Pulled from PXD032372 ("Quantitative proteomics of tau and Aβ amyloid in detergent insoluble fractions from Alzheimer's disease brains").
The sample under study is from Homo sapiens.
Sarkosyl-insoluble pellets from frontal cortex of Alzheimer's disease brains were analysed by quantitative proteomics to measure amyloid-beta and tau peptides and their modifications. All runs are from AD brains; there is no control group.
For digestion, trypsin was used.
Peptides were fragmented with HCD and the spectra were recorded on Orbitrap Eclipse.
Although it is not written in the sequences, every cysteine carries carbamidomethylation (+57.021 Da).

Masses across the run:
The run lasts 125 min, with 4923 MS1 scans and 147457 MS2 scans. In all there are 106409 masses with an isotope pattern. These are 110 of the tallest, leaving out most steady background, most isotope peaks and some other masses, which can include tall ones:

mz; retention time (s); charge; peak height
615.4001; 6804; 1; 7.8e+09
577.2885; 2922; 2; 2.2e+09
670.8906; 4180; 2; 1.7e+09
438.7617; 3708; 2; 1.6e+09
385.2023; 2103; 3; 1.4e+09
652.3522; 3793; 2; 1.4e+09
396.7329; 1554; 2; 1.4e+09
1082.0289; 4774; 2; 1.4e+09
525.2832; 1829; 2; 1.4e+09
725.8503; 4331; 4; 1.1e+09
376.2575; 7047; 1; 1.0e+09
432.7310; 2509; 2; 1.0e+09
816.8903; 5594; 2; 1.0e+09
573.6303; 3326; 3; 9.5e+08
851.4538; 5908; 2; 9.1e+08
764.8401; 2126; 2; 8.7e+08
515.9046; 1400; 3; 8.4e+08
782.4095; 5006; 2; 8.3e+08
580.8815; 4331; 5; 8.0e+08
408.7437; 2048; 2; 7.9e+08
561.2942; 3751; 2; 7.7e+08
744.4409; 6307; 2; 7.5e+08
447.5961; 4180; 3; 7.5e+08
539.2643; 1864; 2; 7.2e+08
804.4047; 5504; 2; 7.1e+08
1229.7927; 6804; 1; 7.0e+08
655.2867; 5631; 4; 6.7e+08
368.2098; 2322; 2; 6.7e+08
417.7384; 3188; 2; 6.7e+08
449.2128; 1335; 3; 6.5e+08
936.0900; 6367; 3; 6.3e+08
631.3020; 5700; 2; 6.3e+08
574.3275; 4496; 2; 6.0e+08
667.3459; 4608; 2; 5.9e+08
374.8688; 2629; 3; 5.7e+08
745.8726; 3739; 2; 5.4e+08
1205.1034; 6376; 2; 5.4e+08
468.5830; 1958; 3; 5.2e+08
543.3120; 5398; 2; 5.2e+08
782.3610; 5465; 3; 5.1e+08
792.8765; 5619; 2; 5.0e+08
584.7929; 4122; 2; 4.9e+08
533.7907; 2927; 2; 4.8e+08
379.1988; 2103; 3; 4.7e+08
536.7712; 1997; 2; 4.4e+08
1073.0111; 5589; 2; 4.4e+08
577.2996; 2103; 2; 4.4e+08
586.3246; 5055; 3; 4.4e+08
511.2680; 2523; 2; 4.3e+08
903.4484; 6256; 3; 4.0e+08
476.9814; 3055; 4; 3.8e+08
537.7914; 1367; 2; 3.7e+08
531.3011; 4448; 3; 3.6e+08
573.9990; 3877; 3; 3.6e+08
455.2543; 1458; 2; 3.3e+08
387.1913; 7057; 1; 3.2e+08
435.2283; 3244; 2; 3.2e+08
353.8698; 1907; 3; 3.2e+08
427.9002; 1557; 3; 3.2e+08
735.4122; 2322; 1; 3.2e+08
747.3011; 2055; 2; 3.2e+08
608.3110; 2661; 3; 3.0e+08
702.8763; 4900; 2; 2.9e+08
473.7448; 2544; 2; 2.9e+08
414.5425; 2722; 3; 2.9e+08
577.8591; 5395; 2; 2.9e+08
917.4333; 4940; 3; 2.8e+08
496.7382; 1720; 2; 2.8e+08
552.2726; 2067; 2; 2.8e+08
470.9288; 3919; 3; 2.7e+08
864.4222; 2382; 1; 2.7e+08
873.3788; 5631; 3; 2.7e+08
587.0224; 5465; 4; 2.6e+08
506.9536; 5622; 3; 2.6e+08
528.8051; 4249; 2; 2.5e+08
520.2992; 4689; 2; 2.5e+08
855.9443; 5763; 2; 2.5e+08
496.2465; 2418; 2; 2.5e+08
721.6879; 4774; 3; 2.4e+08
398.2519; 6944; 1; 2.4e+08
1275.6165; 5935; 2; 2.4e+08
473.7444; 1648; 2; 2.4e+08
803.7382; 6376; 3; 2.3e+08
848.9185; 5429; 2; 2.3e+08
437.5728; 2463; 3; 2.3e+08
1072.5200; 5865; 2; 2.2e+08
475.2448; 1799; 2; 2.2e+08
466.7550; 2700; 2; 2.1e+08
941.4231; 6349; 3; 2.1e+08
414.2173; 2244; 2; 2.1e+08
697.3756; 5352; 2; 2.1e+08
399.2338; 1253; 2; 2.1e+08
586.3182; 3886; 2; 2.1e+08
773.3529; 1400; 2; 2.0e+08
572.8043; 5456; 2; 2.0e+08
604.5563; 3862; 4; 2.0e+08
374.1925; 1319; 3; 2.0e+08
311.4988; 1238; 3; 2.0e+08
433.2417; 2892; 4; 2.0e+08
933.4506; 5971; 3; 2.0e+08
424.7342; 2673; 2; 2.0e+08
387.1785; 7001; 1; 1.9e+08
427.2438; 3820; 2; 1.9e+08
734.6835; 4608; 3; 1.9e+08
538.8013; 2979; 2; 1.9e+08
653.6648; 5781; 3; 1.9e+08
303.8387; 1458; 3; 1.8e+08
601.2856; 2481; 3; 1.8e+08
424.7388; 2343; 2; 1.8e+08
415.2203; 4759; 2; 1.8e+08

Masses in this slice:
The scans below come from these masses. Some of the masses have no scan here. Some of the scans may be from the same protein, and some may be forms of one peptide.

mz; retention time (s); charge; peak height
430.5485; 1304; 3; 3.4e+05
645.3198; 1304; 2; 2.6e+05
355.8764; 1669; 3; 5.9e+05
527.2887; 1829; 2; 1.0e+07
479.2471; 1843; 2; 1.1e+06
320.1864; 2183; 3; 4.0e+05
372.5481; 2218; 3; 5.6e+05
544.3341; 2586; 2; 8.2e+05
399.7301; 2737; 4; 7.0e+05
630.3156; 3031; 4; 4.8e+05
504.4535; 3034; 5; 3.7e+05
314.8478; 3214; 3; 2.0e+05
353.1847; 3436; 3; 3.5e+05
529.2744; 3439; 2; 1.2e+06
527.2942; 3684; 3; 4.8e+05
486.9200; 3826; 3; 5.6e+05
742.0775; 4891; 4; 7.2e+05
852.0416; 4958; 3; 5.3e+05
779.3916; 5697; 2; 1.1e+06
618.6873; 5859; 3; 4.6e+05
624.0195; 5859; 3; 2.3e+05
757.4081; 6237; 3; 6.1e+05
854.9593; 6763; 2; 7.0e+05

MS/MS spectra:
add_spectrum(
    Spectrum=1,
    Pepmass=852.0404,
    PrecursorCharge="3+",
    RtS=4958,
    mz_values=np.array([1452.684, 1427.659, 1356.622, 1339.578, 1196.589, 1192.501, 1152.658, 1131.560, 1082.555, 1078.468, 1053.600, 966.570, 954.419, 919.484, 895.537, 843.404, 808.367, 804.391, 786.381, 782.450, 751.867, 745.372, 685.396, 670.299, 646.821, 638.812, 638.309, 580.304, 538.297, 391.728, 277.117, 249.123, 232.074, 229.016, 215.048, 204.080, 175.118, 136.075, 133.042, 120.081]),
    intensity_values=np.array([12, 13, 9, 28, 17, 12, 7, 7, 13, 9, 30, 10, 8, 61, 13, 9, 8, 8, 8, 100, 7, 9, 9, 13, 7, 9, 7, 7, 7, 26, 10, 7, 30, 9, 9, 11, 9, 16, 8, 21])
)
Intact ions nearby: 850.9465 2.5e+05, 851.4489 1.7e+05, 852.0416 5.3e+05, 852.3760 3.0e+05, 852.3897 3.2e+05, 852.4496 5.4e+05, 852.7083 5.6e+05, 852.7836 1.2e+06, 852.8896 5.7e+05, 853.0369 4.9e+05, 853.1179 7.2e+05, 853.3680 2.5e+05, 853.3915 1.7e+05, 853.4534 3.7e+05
Matched peaks: y1 at 175.118, y4 at 538.297, y6 at 804.391, y8 at 1078.468, y9 at 1192.501, y10 at 1339.578, y10^2 at 670.299, y12^2 at 808.367, y14^2 at 954.419, b2 at 232.074, y6-H2O at 786.381, a2 at 204.080, imm(F) at 120.081, imm(C(cam)) at 133.042, imm(Y) at 136.075
ID: ACLNSTYEYIFNNCHELYSR
P(correct): 99%
Could also be: nothing close
Another precursor seems to contribute: FEACNYPLELYER (2+, m/z 852.39): b2 at 277.117, y4 at 580.304, y7 at 919.484, y8 at 1082.555, y9 at 1196.589, y10 at 1356.622, y11 at 1427.659

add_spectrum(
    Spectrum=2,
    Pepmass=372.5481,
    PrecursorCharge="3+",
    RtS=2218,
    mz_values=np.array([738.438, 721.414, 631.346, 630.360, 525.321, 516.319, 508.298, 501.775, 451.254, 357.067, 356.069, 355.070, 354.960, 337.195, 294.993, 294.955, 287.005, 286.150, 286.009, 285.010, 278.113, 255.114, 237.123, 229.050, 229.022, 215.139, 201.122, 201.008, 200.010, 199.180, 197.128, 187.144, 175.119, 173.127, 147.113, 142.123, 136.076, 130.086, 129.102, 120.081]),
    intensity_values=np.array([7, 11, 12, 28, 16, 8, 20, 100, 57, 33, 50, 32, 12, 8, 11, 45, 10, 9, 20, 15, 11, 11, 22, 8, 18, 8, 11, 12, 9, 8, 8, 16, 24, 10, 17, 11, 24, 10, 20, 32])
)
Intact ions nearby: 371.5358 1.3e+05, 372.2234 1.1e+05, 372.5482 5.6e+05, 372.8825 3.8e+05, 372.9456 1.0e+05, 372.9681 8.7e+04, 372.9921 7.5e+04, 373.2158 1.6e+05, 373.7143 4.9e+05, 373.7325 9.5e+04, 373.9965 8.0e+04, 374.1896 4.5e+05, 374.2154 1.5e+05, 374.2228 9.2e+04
Matched peaks: y1 at 175.119, y4 at 525.321, y6 at 738.438, y7^2 at 451.254, y8^2 at 501.775, b2 at 215.139, y4-NH3 at 508.298, y6-NH3 at 721.414, b2-H2O at 197.128, a2 at 187.144, imm(Y) at 136.076
ID: ITYNVPRPR
P(correct): 99%
Could also be: nothing close

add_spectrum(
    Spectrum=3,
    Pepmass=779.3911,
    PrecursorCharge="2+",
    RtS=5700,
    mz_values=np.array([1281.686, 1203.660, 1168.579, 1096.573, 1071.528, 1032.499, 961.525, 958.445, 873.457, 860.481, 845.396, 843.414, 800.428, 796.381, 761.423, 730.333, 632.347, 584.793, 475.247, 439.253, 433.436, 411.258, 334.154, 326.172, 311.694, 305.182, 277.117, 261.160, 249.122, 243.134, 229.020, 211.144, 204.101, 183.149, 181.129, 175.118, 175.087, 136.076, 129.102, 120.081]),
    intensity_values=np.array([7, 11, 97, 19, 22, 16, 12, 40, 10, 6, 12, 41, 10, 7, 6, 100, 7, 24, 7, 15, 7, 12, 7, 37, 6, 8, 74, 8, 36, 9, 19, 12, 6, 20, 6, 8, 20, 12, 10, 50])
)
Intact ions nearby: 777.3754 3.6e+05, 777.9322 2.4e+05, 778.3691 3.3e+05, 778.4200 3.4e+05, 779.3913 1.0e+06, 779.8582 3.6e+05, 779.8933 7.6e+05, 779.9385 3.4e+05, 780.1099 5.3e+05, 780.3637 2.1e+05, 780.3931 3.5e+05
Matched peaks: y1 at 175.118, y6 at 730.333, y7 at 843.414, y8 at 958.445, y9 at 1071.528, y10 at 1168.579, y10^2 at 584.793, b2 at 277.117, a2 at 249.122, internal-LP-CO at 183.149, internal-LP at 211.144, internal-EL at 243.134, internal-PLD at 326.172, internal-LPLD at 439.253, imm(F) at 120.081
ID: FELPLDIPEEEAR
P(correct): 99%
Could also be: nothing close

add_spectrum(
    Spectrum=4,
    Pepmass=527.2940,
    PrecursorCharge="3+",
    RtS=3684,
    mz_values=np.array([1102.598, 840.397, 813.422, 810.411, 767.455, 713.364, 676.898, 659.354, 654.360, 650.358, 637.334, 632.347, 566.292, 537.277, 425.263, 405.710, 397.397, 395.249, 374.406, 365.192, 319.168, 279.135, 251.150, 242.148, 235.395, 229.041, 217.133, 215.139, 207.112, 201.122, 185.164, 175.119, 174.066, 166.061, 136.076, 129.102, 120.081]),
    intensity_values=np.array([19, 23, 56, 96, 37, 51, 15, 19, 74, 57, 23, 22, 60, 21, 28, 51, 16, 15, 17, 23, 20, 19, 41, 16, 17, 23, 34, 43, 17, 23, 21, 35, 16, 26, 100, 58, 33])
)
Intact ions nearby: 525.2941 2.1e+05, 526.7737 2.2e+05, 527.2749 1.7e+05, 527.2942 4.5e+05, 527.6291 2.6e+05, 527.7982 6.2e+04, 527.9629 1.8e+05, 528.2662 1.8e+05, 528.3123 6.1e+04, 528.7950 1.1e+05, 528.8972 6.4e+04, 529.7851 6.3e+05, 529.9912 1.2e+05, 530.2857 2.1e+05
Matched peaks: y1 at 175.119, y3 at 425.263, y5 at 654.360, y6 at 767.455, y9 at 1102.598, b2 at 251.150, b3 at 365.192, b6 at 650.358, b7 at 813.422, y5-NH3 at 637.334, b6-H2O at 632.347, internal-LT at 215.139, internal-LQ at 242.148, imm(Y) at 136.076
ID: IHNLTAYLQTLHR
P(correct): 99%
Could also be: nothing close

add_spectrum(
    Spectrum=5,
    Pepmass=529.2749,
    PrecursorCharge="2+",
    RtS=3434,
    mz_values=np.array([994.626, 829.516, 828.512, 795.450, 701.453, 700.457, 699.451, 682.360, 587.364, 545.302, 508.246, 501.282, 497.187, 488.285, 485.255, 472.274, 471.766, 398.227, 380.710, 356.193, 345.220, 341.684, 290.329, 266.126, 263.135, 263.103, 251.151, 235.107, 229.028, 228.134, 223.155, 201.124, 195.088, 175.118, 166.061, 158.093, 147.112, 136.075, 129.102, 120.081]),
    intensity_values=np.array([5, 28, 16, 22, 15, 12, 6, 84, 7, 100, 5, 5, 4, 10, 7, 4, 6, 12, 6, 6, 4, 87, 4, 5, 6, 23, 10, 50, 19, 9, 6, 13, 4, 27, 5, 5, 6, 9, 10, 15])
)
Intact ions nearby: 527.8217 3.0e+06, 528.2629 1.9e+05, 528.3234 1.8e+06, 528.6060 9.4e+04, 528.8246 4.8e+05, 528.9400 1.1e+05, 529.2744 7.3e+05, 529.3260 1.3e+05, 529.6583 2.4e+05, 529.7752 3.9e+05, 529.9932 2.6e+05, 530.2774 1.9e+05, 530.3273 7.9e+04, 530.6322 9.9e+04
Matched peaks: y1 at 175.118, y4 at 488.285, y5 at 545.302, y6 at 682.360, y6^2 at 341.684, y7 at 795.450, y7^2 at 398.227, y8^2 at 471.766, b2 at 263.103, y1-NH3 at 158.093, a2 at 235.107, internal-HG at 195.088, internal-LH-CO at 223.155, internal-LH at 251.151, internal-HGA at 266.126, imm(F) at 120.081
ID: DFLHGALER
P(correct): 99%
Could also be: nothing close

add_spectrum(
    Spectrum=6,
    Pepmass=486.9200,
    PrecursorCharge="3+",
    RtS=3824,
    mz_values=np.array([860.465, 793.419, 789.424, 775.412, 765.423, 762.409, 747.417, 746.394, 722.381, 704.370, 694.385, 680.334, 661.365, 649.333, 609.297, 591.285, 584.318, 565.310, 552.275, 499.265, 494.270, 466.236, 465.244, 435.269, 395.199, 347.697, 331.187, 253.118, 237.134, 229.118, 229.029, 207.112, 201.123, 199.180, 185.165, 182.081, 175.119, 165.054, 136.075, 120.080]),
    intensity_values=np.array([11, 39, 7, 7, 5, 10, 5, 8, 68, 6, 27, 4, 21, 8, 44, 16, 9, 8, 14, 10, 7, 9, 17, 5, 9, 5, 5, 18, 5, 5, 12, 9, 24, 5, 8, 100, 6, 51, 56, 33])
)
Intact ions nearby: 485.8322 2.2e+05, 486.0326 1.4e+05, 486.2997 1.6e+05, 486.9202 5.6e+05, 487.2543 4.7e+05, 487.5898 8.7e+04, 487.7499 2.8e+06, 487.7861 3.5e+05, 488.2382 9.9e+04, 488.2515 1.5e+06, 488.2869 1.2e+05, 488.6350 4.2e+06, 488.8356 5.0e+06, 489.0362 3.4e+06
Matched peaks: y1 at 175.119, y3 at 435.269, y5 at 661.365, y5^2 at 331.187, y6 at 789.424, y7 at 860.465, y8^2 at 499.265, y10^2 at 584.318, y11-NH3^2 at 649.333, imm(F) at 120.080
ID: GSFGLHAQPEFLR
P(correct): 99%
Could also be: nothing close

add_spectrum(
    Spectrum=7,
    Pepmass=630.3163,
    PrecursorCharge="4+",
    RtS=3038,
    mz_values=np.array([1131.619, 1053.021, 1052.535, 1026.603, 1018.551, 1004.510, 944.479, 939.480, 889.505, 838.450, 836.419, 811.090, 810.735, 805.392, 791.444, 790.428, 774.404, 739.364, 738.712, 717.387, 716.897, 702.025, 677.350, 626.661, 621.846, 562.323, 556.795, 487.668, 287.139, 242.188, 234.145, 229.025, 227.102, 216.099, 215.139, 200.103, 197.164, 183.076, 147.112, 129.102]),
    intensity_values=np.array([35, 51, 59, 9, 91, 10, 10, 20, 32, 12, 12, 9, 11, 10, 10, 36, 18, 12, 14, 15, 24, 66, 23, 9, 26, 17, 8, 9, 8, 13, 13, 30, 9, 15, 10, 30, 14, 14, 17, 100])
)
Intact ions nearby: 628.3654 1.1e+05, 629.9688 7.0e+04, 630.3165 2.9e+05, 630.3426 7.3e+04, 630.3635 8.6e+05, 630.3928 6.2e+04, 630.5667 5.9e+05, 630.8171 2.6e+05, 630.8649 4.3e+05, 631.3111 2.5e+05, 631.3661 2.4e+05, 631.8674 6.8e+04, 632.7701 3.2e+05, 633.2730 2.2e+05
Matched peaks: y12^2 at 716.897, y13^2 at 774.404, y14^2 at 838.450, y16^2 at 939.480, y16^3 at 626.661, y18^2 at 1052.535, y18^3 at 702.025, b2 at 200.103, b3 at 287.139, b2-NH3 at 183.076
ID: AQSQPESDKDHERPLPALSWAR
P(correct): 90%
Could also be: nothing close
Another precursor seems to contribute: KIEVLDSLQSK (2+, m/z 630.36): y1 at 147.112, y2 at 234.145, b2 at 242.188, y5 at 562.323, y6 at 677.350, y7 at 790.428, y8 at 889.505

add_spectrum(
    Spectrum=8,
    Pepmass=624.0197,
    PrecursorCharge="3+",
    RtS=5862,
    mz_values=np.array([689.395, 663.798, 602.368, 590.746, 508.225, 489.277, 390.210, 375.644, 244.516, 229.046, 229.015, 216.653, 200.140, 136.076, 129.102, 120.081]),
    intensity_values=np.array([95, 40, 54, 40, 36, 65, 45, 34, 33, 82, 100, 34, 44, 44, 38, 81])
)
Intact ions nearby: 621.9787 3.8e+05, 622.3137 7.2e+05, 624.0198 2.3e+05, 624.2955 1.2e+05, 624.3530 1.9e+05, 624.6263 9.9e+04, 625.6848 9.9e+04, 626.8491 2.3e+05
Matched peaks: y3 at 390.210, y4 at 489.277, y5 at 602.368, y6 at 689.395
ID: KPIPLVSDLAM[+15.9949]SLVQSR
P(correct): 90%
Could also be: nothing close

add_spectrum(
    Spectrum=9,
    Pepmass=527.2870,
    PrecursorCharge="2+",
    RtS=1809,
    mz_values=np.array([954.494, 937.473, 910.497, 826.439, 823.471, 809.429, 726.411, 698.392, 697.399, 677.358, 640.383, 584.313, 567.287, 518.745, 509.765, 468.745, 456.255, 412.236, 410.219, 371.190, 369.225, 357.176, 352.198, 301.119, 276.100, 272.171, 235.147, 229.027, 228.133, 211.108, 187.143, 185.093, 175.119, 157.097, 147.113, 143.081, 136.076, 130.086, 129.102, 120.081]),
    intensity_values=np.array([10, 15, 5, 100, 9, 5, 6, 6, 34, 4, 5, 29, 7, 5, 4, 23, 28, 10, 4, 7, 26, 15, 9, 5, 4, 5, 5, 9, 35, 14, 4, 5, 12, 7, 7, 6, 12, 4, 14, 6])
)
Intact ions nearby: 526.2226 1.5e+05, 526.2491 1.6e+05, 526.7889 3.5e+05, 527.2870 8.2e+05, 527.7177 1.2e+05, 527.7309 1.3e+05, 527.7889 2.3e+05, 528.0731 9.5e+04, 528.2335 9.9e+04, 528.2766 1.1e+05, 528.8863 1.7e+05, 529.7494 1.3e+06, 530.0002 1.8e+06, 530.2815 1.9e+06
Matched peaks: y1 at 175.119, y2 at 272.171, y3 at 369.225, y4 at 456.255, y5 at 584.313, y6 at 697.399, y7 at 826.439, y8 at 954.494, b2 at 228.133, b3 at 357.176, y3-NH3 at 352.198, y5-NH3 at 567.287, y8-NH3 at 937.473, y8-H2O^2 at 468.745, b2-NH3 at 211.108, internal-SP-CO at 157.097, internal-SP at 185.093, internal-QEL at 371.190
ID: VQELQSPPR
P(correct): 99%
Could also be: nothing close

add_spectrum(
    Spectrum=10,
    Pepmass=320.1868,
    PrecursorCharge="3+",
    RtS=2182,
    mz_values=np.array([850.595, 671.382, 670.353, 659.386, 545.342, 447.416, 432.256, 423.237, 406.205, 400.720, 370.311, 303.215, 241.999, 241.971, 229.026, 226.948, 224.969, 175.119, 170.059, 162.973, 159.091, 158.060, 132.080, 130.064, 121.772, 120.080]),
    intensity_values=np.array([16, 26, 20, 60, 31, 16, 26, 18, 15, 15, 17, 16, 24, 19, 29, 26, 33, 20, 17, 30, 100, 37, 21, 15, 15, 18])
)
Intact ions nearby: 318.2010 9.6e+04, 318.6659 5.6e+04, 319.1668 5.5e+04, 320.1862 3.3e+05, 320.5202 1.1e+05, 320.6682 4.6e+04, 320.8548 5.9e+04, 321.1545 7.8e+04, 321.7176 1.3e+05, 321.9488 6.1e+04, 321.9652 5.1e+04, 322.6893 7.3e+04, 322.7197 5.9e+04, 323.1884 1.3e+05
Matched peaks: y1 at 175.119, y2 at 303.215, y3 at 432.256, y4 at 545.342, y5 at 659.386, y6^2 at 423.237, imm(W) at 159.091
ID: IWNLEKR
P(correct): 99%
Could also be: nothing close

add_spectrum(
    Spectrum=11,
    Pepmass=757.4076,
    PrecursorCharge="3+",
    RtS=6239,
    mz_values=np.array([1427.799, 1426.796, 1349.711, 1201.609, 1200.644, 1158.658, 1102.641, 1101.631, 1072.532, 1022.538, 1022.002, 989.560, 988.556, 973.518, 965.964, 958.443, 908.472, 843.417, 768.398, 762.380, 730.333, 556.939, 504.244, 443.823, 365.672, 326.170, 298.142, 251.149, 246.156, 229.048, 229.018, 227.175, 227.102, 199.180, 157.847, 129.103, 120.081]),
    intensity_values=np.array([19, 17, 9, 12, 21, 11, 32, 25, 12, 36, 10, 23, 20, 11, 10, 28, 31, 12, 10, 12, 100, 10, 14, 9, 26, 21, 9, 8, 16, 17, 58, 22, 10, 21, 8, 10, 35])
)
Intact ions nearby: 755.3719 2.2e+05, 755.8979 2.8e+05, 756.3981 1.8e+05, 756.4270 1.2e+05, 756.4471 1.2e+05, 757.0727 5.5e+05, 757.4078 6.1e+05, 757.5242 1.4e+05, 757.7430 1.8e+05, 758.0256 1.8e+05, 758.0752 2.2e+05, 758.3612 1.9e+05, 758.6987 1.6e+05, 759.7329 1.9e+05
Matched peaks: y2 at 246.156, y4 at 504.244, y6 at 730.333, y6^2 at 365.672, y7 at 843.417, y8 at 958.443, b2 at 227.175, b8 at 988.556, b9 at 1101.631, b12 at 1426.796, a2 at 199.180, internal-PE at 227.102, internal-PLD at 326.170, imm(F) at 120.081, b8 13C at 989.560, b9 13C at 1102.641, b12 13C at 1427.799
ID: ILLDTRFELPLDIPEEEAR via the M+1 peak
P(correct): 90%
Could also be: nothing close

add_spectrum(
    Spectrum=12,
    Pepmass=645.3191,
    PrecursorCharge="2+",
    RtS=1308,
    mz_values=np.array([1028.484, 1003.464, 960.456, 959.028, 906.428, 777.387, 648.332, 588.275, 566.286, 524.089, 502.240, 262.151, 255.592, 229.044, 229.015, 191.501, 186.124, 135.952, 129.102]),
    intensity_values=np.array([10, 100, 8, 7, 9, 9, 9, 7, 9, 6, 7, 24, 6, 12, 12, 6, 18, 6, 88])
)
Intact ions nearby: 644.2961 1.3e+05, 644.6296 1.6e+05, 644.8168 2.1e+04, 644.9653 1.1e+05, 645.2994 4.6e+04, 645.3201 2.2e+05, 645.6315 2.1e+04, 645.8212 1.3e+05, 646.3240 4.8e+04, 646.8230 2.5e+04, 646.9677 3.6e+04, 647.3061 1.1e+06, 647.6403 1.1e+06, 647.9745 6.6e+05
Matched peaks: y2 at 262.151, y6 at 648.332, y7 at 777.387, y8 at 906.428, y9 at 1003.464, y9^2 at 502.240, y10^2 at 566.286, b10 at 1028.484, internal-GK at 186.124
ID: TGKPEEASLDSR
P(correct): 99%
Could also be: nothing close

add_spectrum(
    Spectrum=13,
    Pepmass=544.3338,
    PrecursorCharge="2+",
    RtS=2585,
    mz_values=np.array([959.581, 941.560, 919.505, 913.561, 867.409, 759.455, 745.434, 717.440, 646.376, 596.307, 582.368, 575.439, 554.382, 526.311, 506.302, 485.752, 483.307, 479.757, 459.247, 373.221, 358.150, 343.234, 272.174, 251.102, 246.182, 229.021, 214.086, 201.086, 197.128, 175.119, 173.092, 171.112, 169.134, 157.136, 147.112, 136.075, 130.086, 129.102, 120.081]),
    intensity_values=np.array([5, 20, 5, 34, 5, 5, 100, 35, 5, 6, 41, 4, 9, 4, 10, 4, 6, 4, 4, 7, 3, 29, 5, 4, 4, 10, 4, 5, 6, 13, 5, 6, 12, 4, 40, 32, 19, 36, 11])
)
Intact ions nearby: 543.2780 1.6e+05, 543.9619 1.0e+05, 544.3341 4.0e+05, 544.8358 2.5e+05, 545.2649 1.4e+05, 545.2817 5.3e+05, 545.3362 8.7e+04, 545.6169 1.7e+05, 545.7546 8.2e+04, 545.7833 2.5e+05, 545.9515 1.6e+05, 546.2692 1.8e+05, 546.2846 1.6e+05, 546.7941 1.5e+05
Matched peaks: y1 at 147.112, y2 at 246.182, y3 at 343.234, y4 at 506.302, b5 at 483.307, b6 at 582.368, b7 at 745.434, b7^2 at 373.221, b9 at 941.560, y1-H2O at 129.102, y1-NH3 at 130.086, a7 at 717.440, a9 at 913.561, internal-PV-CO at 169.134, internal-LG at 171.112, internal-PV at 197.128, imm(Y) at 136.075
ID: RLGVGVYPVK
P(correct): 99%
Could also be: nothing close

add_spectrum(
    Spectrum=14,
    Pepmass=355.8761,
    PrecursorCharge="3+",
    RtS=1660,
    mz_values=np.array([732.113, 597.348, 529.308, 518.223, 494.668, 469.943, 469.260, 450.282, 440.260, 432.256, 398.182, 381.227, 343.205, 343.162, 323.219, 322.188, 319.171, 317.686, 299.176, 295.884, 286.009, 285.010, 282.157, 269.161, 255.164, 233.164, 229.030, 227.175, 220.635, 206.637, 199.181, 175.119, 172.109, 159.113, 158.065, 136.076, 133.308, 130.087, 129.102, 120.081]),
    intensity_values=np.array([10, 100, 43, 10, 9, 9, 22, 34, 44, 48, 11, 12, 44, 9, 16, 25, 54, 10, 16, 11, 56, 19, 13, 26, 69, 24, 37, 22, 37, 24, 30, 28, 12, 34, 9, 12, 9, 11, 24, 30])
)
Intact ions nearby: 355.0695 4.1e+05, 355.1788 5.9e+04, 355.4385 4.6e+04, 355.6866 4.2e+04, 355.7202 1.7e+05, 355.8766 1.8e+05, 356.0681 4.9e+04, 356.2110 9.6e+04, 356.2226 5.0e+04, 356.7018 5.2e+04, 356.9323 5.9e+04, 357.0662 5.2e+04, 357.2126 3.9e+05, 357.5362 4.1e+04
Matched peaks: y1 at 175.119, y3 at 319.171, y4 at 432.256, y5 at 529.308, b3 at 343.205, b3^2 at 172.109, b4 at 440.260, b4^2 at 220.635, b5^2 at 269.161, b6^2 at 317.686, a2 at 159.113, internal-VRPP at 450.282
ID: SVRPPPLGSR
P(correct): 99%
Could also be: nothing close

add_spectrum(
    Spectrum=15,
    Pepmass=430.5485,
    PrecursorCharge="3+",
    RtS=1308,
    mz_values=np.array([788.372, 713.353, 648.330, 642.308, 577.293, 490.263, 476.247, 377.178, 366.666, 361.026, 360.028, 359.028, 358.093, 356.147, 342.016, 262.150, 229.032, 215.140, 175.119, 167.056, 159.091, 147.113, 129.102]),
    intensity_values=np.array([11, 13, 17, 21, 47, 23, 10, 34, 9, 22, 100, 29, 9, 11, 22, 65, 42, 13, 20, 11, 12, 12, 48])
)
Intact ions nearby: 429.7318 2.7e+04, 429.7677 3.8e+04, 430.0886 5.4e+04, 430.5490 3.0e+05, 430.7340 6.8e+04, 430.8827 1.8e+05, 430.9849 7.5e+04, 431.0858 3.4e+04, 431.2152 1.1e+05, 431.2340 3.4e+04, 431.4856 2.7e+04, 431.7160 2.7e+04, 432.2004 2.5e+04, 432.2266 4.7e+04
Matched peaks: y1 at 175.119, y2 at 262.150, y3 at 377.178, y4 at 490.263, y5 at 577.293, y6 at 648.330, b6 at 642.308, b7 at 713.353, internal-PEE at 356.147
ID: TGKPEEASLDSR
P(correct): 99%
Could also be: nothing close

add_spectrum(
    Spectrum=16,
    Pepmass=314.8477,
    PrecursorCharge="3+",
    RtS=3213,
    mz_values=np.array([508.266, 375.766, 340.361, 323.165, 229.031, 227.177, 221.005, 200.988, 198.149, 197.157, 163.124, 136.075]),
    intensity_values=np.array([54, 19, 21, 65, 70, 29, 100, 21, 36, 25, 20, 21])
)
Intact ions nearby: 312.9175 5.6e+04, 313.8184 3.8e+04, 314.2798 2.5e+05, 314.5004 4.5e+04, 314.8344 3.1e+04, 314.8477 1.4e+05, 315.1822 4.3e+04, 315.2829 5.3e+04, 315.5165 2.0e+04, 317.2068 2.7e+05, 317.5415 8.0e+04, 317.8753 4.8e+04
Matched peaks: y3 at 508.266, y4^2 at 323.165, b2 at 227.177
ID: LIAHWFR
P(correct): 95%
Could also be: nothing close

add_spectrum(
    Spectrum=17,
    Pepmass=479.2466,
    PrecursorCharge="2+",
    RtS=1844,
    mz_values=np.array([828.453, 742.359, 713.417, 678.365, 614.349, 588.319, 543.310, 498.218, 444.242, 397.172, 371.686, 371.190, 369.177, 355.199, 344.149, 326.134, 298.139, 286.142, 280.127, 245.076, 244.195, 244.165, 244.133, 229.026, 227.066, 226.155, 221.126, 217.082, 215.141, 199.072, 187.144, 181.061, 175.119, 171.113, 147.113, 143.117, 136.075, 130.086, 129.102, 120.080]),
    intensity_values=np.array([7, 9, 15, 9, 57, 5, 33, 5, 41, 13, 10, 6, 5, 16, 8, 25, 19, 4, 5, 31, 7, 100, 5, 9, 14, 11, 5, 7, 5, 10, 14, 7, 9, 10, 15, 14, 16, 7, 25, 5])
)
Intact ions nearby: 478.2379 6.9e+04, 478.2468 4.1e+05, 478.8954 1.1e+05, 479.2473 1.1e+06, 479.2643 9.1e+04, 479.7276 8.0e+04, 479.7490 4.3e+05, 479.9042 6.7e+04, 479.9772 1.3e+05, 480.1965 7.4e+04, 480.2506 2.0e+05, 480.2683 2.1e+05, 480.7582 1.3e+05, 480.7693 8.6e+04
Matched peaks: y1 at 147.113, y2 at 244.165, y4 at 444.242, y5 at 543.310, y6 at 614.349, y7 at 713.417, y8 at 828.453, b2 at 245.076, b3 at 344.149, y1-H2O at 129.102, y1-NH3 at 130.086, y2-H2O at 226.155, y3-H2O at 355.199, b2-H2O at 227.066, b3-H2O at 326.134, b4-H2O at 397.172, a2 at 217.082, internal-VA-CO at 143.117, internal-VA at 171.113, internal-AEP-H2O at 280.127, internal-AEP at 298.139, internal-AVAE at 371.190
ID: EDVAVAEPK
P(correct): 99%
Could also be: nothing close

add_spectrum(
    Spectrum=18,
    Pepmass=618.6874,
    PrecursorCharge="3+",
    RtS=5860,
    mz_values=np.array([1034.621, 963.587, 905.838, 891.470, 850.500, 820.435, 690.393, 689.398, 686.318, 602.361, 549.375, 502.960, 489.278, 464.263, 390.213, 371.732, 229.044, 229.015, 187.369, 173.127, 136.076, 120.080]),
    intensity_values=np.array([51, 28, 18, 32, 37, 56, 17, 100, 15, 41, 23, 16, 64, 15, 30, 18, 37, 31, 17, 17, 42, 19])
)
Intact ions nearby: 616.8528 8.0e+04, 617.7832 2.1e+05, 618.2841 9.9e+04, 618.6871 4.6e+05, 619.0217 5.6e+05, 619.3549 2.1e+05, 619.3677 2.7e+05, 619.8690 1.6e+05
Compared with scan 8, the neutral mass is about 16.00 Da lighter. The peaks in common include scan 8's y3, y4, y5 and y6.
Matched peaks: y3 at 390.213, y4 at 489.278, y5 at 602.361, y6 at 689.398, y7 at 820.435, y8 at 891.470, b5 at 549.375, b8 at 850.500, b9 at 963.587, b10 at 1034.621
ID: KPIPLVSDLAMSLVQSR
P(correct): 99%
Could also be: nothing close

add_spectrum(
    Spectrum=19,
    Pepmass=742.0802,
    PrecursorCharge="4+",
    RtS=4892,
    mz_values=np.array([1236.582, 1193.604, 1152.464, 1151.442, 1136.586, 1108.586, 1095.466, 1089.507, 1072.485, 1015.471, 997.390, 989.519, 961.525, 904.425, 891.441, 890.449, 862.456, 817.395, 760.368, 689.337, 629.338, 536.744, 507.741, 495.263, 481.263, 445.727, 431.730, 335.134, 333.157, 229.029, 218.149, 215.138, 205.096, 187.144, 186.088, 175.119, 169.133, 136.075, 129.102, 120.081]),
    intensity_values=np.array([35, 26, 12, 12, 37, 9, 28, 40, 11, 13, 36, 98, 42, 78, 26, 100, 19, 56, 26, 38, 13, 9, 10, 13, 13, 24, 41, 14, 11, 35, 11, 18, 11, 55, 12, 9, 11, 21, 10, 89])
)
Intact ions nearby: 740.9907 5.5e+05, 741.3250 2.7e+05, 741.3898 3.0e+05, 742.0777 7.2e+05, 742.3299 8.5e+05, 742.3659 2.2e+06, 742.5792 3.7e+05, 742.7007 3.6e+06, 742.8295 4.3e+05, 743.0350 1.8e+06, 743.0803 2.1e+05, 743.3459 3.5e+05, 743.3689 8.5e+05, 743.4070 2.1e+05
Matched peaks: y1 at 175.119, y9 at 1151.442, y15^2 at 997.390, y17^2 at 1095.466, y18^2 at 1152.464, b2 at 215.138, a2 at 187.144, internal-YGN at 335.134, imm(F) at 120.081, imm(Y) at 136.075
ID: TIYGNLNPVWEENFHFECHNSSDR
P(correct): 90%
Could also be: nothing close

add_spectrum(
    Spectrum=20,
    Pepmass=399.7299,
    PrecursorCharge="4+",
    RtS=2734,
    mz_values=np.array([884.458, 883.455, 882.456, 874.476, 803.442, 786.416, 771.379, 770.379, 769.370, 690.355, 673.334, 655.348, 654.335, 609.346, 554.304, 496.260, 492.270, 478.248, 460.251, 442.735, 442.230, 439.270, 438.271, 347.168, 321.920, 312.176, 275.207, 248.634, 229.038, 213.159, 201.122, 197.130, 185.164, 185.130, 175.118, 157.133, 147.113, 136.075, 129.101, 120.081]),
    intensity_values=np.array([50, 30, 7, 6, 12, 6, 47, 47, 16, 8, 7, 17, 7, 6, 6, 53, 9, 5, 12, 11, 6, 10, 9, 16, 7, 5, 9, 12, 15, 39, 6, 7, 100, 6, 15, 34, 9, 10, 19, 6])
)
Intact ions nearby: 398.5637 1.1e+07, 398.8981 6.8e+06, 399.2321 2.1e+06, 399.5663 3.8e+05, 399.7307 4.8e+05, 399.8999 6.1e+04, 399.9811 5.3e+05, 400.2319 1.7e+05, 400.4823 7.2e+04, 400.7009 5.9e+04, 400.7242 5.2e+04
Matched peaks: y1 at 175.118, y2 at 312.176, y4 at 496.260, y4^2 at 248.634, y5 at 609.346, b2 at 185.130, b4 at 442.230, b8 at 874.476, y4-H2O at 478.248, a2 at 157.133
ID: AIQEHPVVLLPSHR
P(correct): 99%
Could also be: nothing close

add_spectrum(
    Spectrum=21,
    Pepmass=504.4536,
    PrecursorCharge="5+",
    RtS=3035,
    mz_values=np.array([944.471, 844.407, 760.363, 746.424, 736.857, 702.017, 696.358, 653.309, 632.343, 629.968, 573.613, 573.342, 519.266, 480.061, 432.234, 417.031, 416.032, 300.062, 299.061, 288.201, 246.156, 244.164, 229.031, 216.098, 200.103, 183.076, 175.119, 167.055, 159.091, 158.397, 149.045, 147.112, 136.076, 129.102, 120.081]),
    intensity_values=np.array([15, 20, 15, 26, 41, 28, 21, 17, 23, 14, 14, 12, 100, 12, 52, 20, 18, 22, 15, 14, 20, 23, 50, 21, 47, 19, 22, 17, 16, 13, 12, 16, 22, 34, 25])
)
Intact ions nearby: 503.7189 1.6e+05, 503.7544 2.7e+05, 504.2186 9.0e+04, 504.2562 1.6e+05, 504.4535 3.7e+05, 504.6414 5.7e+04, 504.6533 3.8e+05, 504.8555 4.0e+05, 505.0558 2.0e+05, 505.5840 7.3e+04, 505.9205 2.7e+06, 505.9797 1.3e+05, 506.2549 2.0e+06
Matched peaks: y1 at 175.119, y2 at 246.156, y3 at 432.234, y4 at 519.266, y5 at 632.343, y18^3 at 702.017, b2 at 200.103, b15^3 at 573.613, b2-NH3 at 183.076, imm(W) at 159.091
ID: AQSQPESDKDHERPLPALSWAR
P(correct): 90%
Could also be: nothing close

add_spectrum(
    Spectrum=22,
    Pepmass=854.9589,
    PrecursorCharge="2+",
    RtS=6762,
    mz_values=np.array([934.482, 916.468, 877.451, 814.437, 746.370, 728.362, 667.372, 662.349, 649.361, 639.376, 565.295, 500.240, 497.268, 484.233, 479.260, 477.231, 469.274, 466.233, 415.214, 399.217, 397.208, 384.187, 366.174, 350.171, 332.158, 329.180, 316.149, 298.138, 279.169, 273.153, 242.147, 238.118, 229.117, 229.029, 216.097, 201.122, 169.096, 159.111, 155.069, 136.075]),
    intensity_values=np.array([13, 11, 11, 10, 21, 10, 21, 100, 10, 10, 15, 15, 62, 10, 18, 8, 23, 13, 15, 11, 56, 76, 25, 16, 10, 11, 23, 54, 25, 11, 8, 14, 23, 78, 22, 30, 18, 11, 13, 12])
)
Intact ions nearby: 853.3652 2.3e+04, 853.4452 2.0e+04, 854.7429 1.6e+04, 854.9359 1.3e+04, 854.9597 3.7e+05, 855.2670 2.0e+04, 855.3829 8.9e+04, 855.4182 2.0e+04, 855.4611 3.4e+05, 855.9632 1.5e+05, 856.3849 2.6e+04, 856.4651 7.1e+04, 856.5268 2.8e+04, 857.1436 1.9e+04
Matched peaks: y2 at 279.169, y5 at 565.295, y6 at 662.349, b2 at 229.117, b3 at 316.149, b4 at 415.214, b9 at 934.482, y4-NH3 at 477.231, y8-H2O at 814.437, b3-H2O at 298.138, b4-H2O at 397.208, b7-H2O at 746.370, b9-H2O at 916.468, a2 at 201.122, internal-PA at 169.096, internal-SQ at 216.097, internal-QI at 242.147, internal-SQI at 329.180, internal-SVY-H2O at 332.158, internal-SVY at 350.171, internal-PASQ at 384.187, internal-PASQI at 497.268, imm(Y) at 136.075
ID: DISVYSVLGLPASQIF
P(correct): 99%
Could also be: nothing close

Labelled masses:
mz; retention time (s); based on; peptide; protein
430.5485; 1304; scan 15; TGKPEEASLDSR; RTF2
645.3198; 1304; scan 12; TGKPEEASLDSR; RTF2
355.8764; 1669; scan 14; SVRPPPLGSR; UNC13A
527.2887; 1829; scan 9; VQELQSPPR; UNC13A (or a close relative)
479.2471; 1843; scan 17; EDVAVAEPK; UNC13A
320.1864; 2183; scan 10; IWNLEKR; VPS11
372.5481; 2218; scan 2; ITYNVPRPR; PITPNM3
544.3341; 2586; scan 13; RLGVGVYPVK; PITPNM3
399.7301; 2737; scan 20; AIQEHPVVLLPSHR; GNPAT
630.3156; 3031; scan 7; AQSQPESDKDHERPLPALSWAR; PITPNM3
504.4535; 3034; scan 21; AQSQPESDKDHERPLPALSWAR; PITPNM3
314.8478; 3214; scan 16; LIAHWFR; VPS11
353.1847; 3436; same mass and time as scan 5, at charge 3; DFLHGALER; UNC13A
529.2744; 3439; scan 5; DFLHGALER; UNC13A
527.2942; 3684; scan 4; IHNLTAYLQTLHR; VPS11
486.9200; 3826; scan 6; GSFGLHAQPEFLR; PITPNM3
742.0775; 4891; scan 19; TIYGNLNPVWEENFHFECHNSSDR; UNC13A
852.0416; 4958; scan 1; ACLNSTYEYIFNNCHELYSR; UNC13A
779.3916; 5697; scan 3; FELPLDIPEEEAR; UNC13A
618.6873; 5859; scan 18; KPIPLVSDLAMSLVQSR; UNC13A
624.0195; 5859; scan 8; KPIPLVSDLAM[+15.9949]SLVQSR; UNC13A
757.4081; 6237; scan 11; ILLDTRFELPLDIPEEEAR via the M+1 peak; UNC13A
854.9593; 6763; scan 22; DISVYSVLGLPASQIF; PITPNM3

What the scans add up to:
- Scans 1, 3, 5, 8, 9, 11, 14, 17, 18 and 19: 9 peptides of Protein unc-13 homolog A (UNC13A, Q9UPW8). These scans cover residues 121-139, 227-236, 362-370, 498-514, 714-737, 983-991, 1002-1021 and 1162-1170 of its 1703 residues. 1 of the peptides could also come from a close relative.
- Scans 2, 6, 7, 13, 21 and 22: 5 peptides of Membrane-associated phosphatidylinositol transfer protein 3 (PITPNM3, Q9BZ71). These scans cover residues 697-715, 844-859, 906-918 and 944-965 of its 974 residues.
- Scans 4, 10 and 16: 3 peptides of Vacuolar protein sorting-associated protein 11 homolog (VPS11, Q9H270). These scans cover residues 115-121, 274-280 and 433-445 of its 941 residues.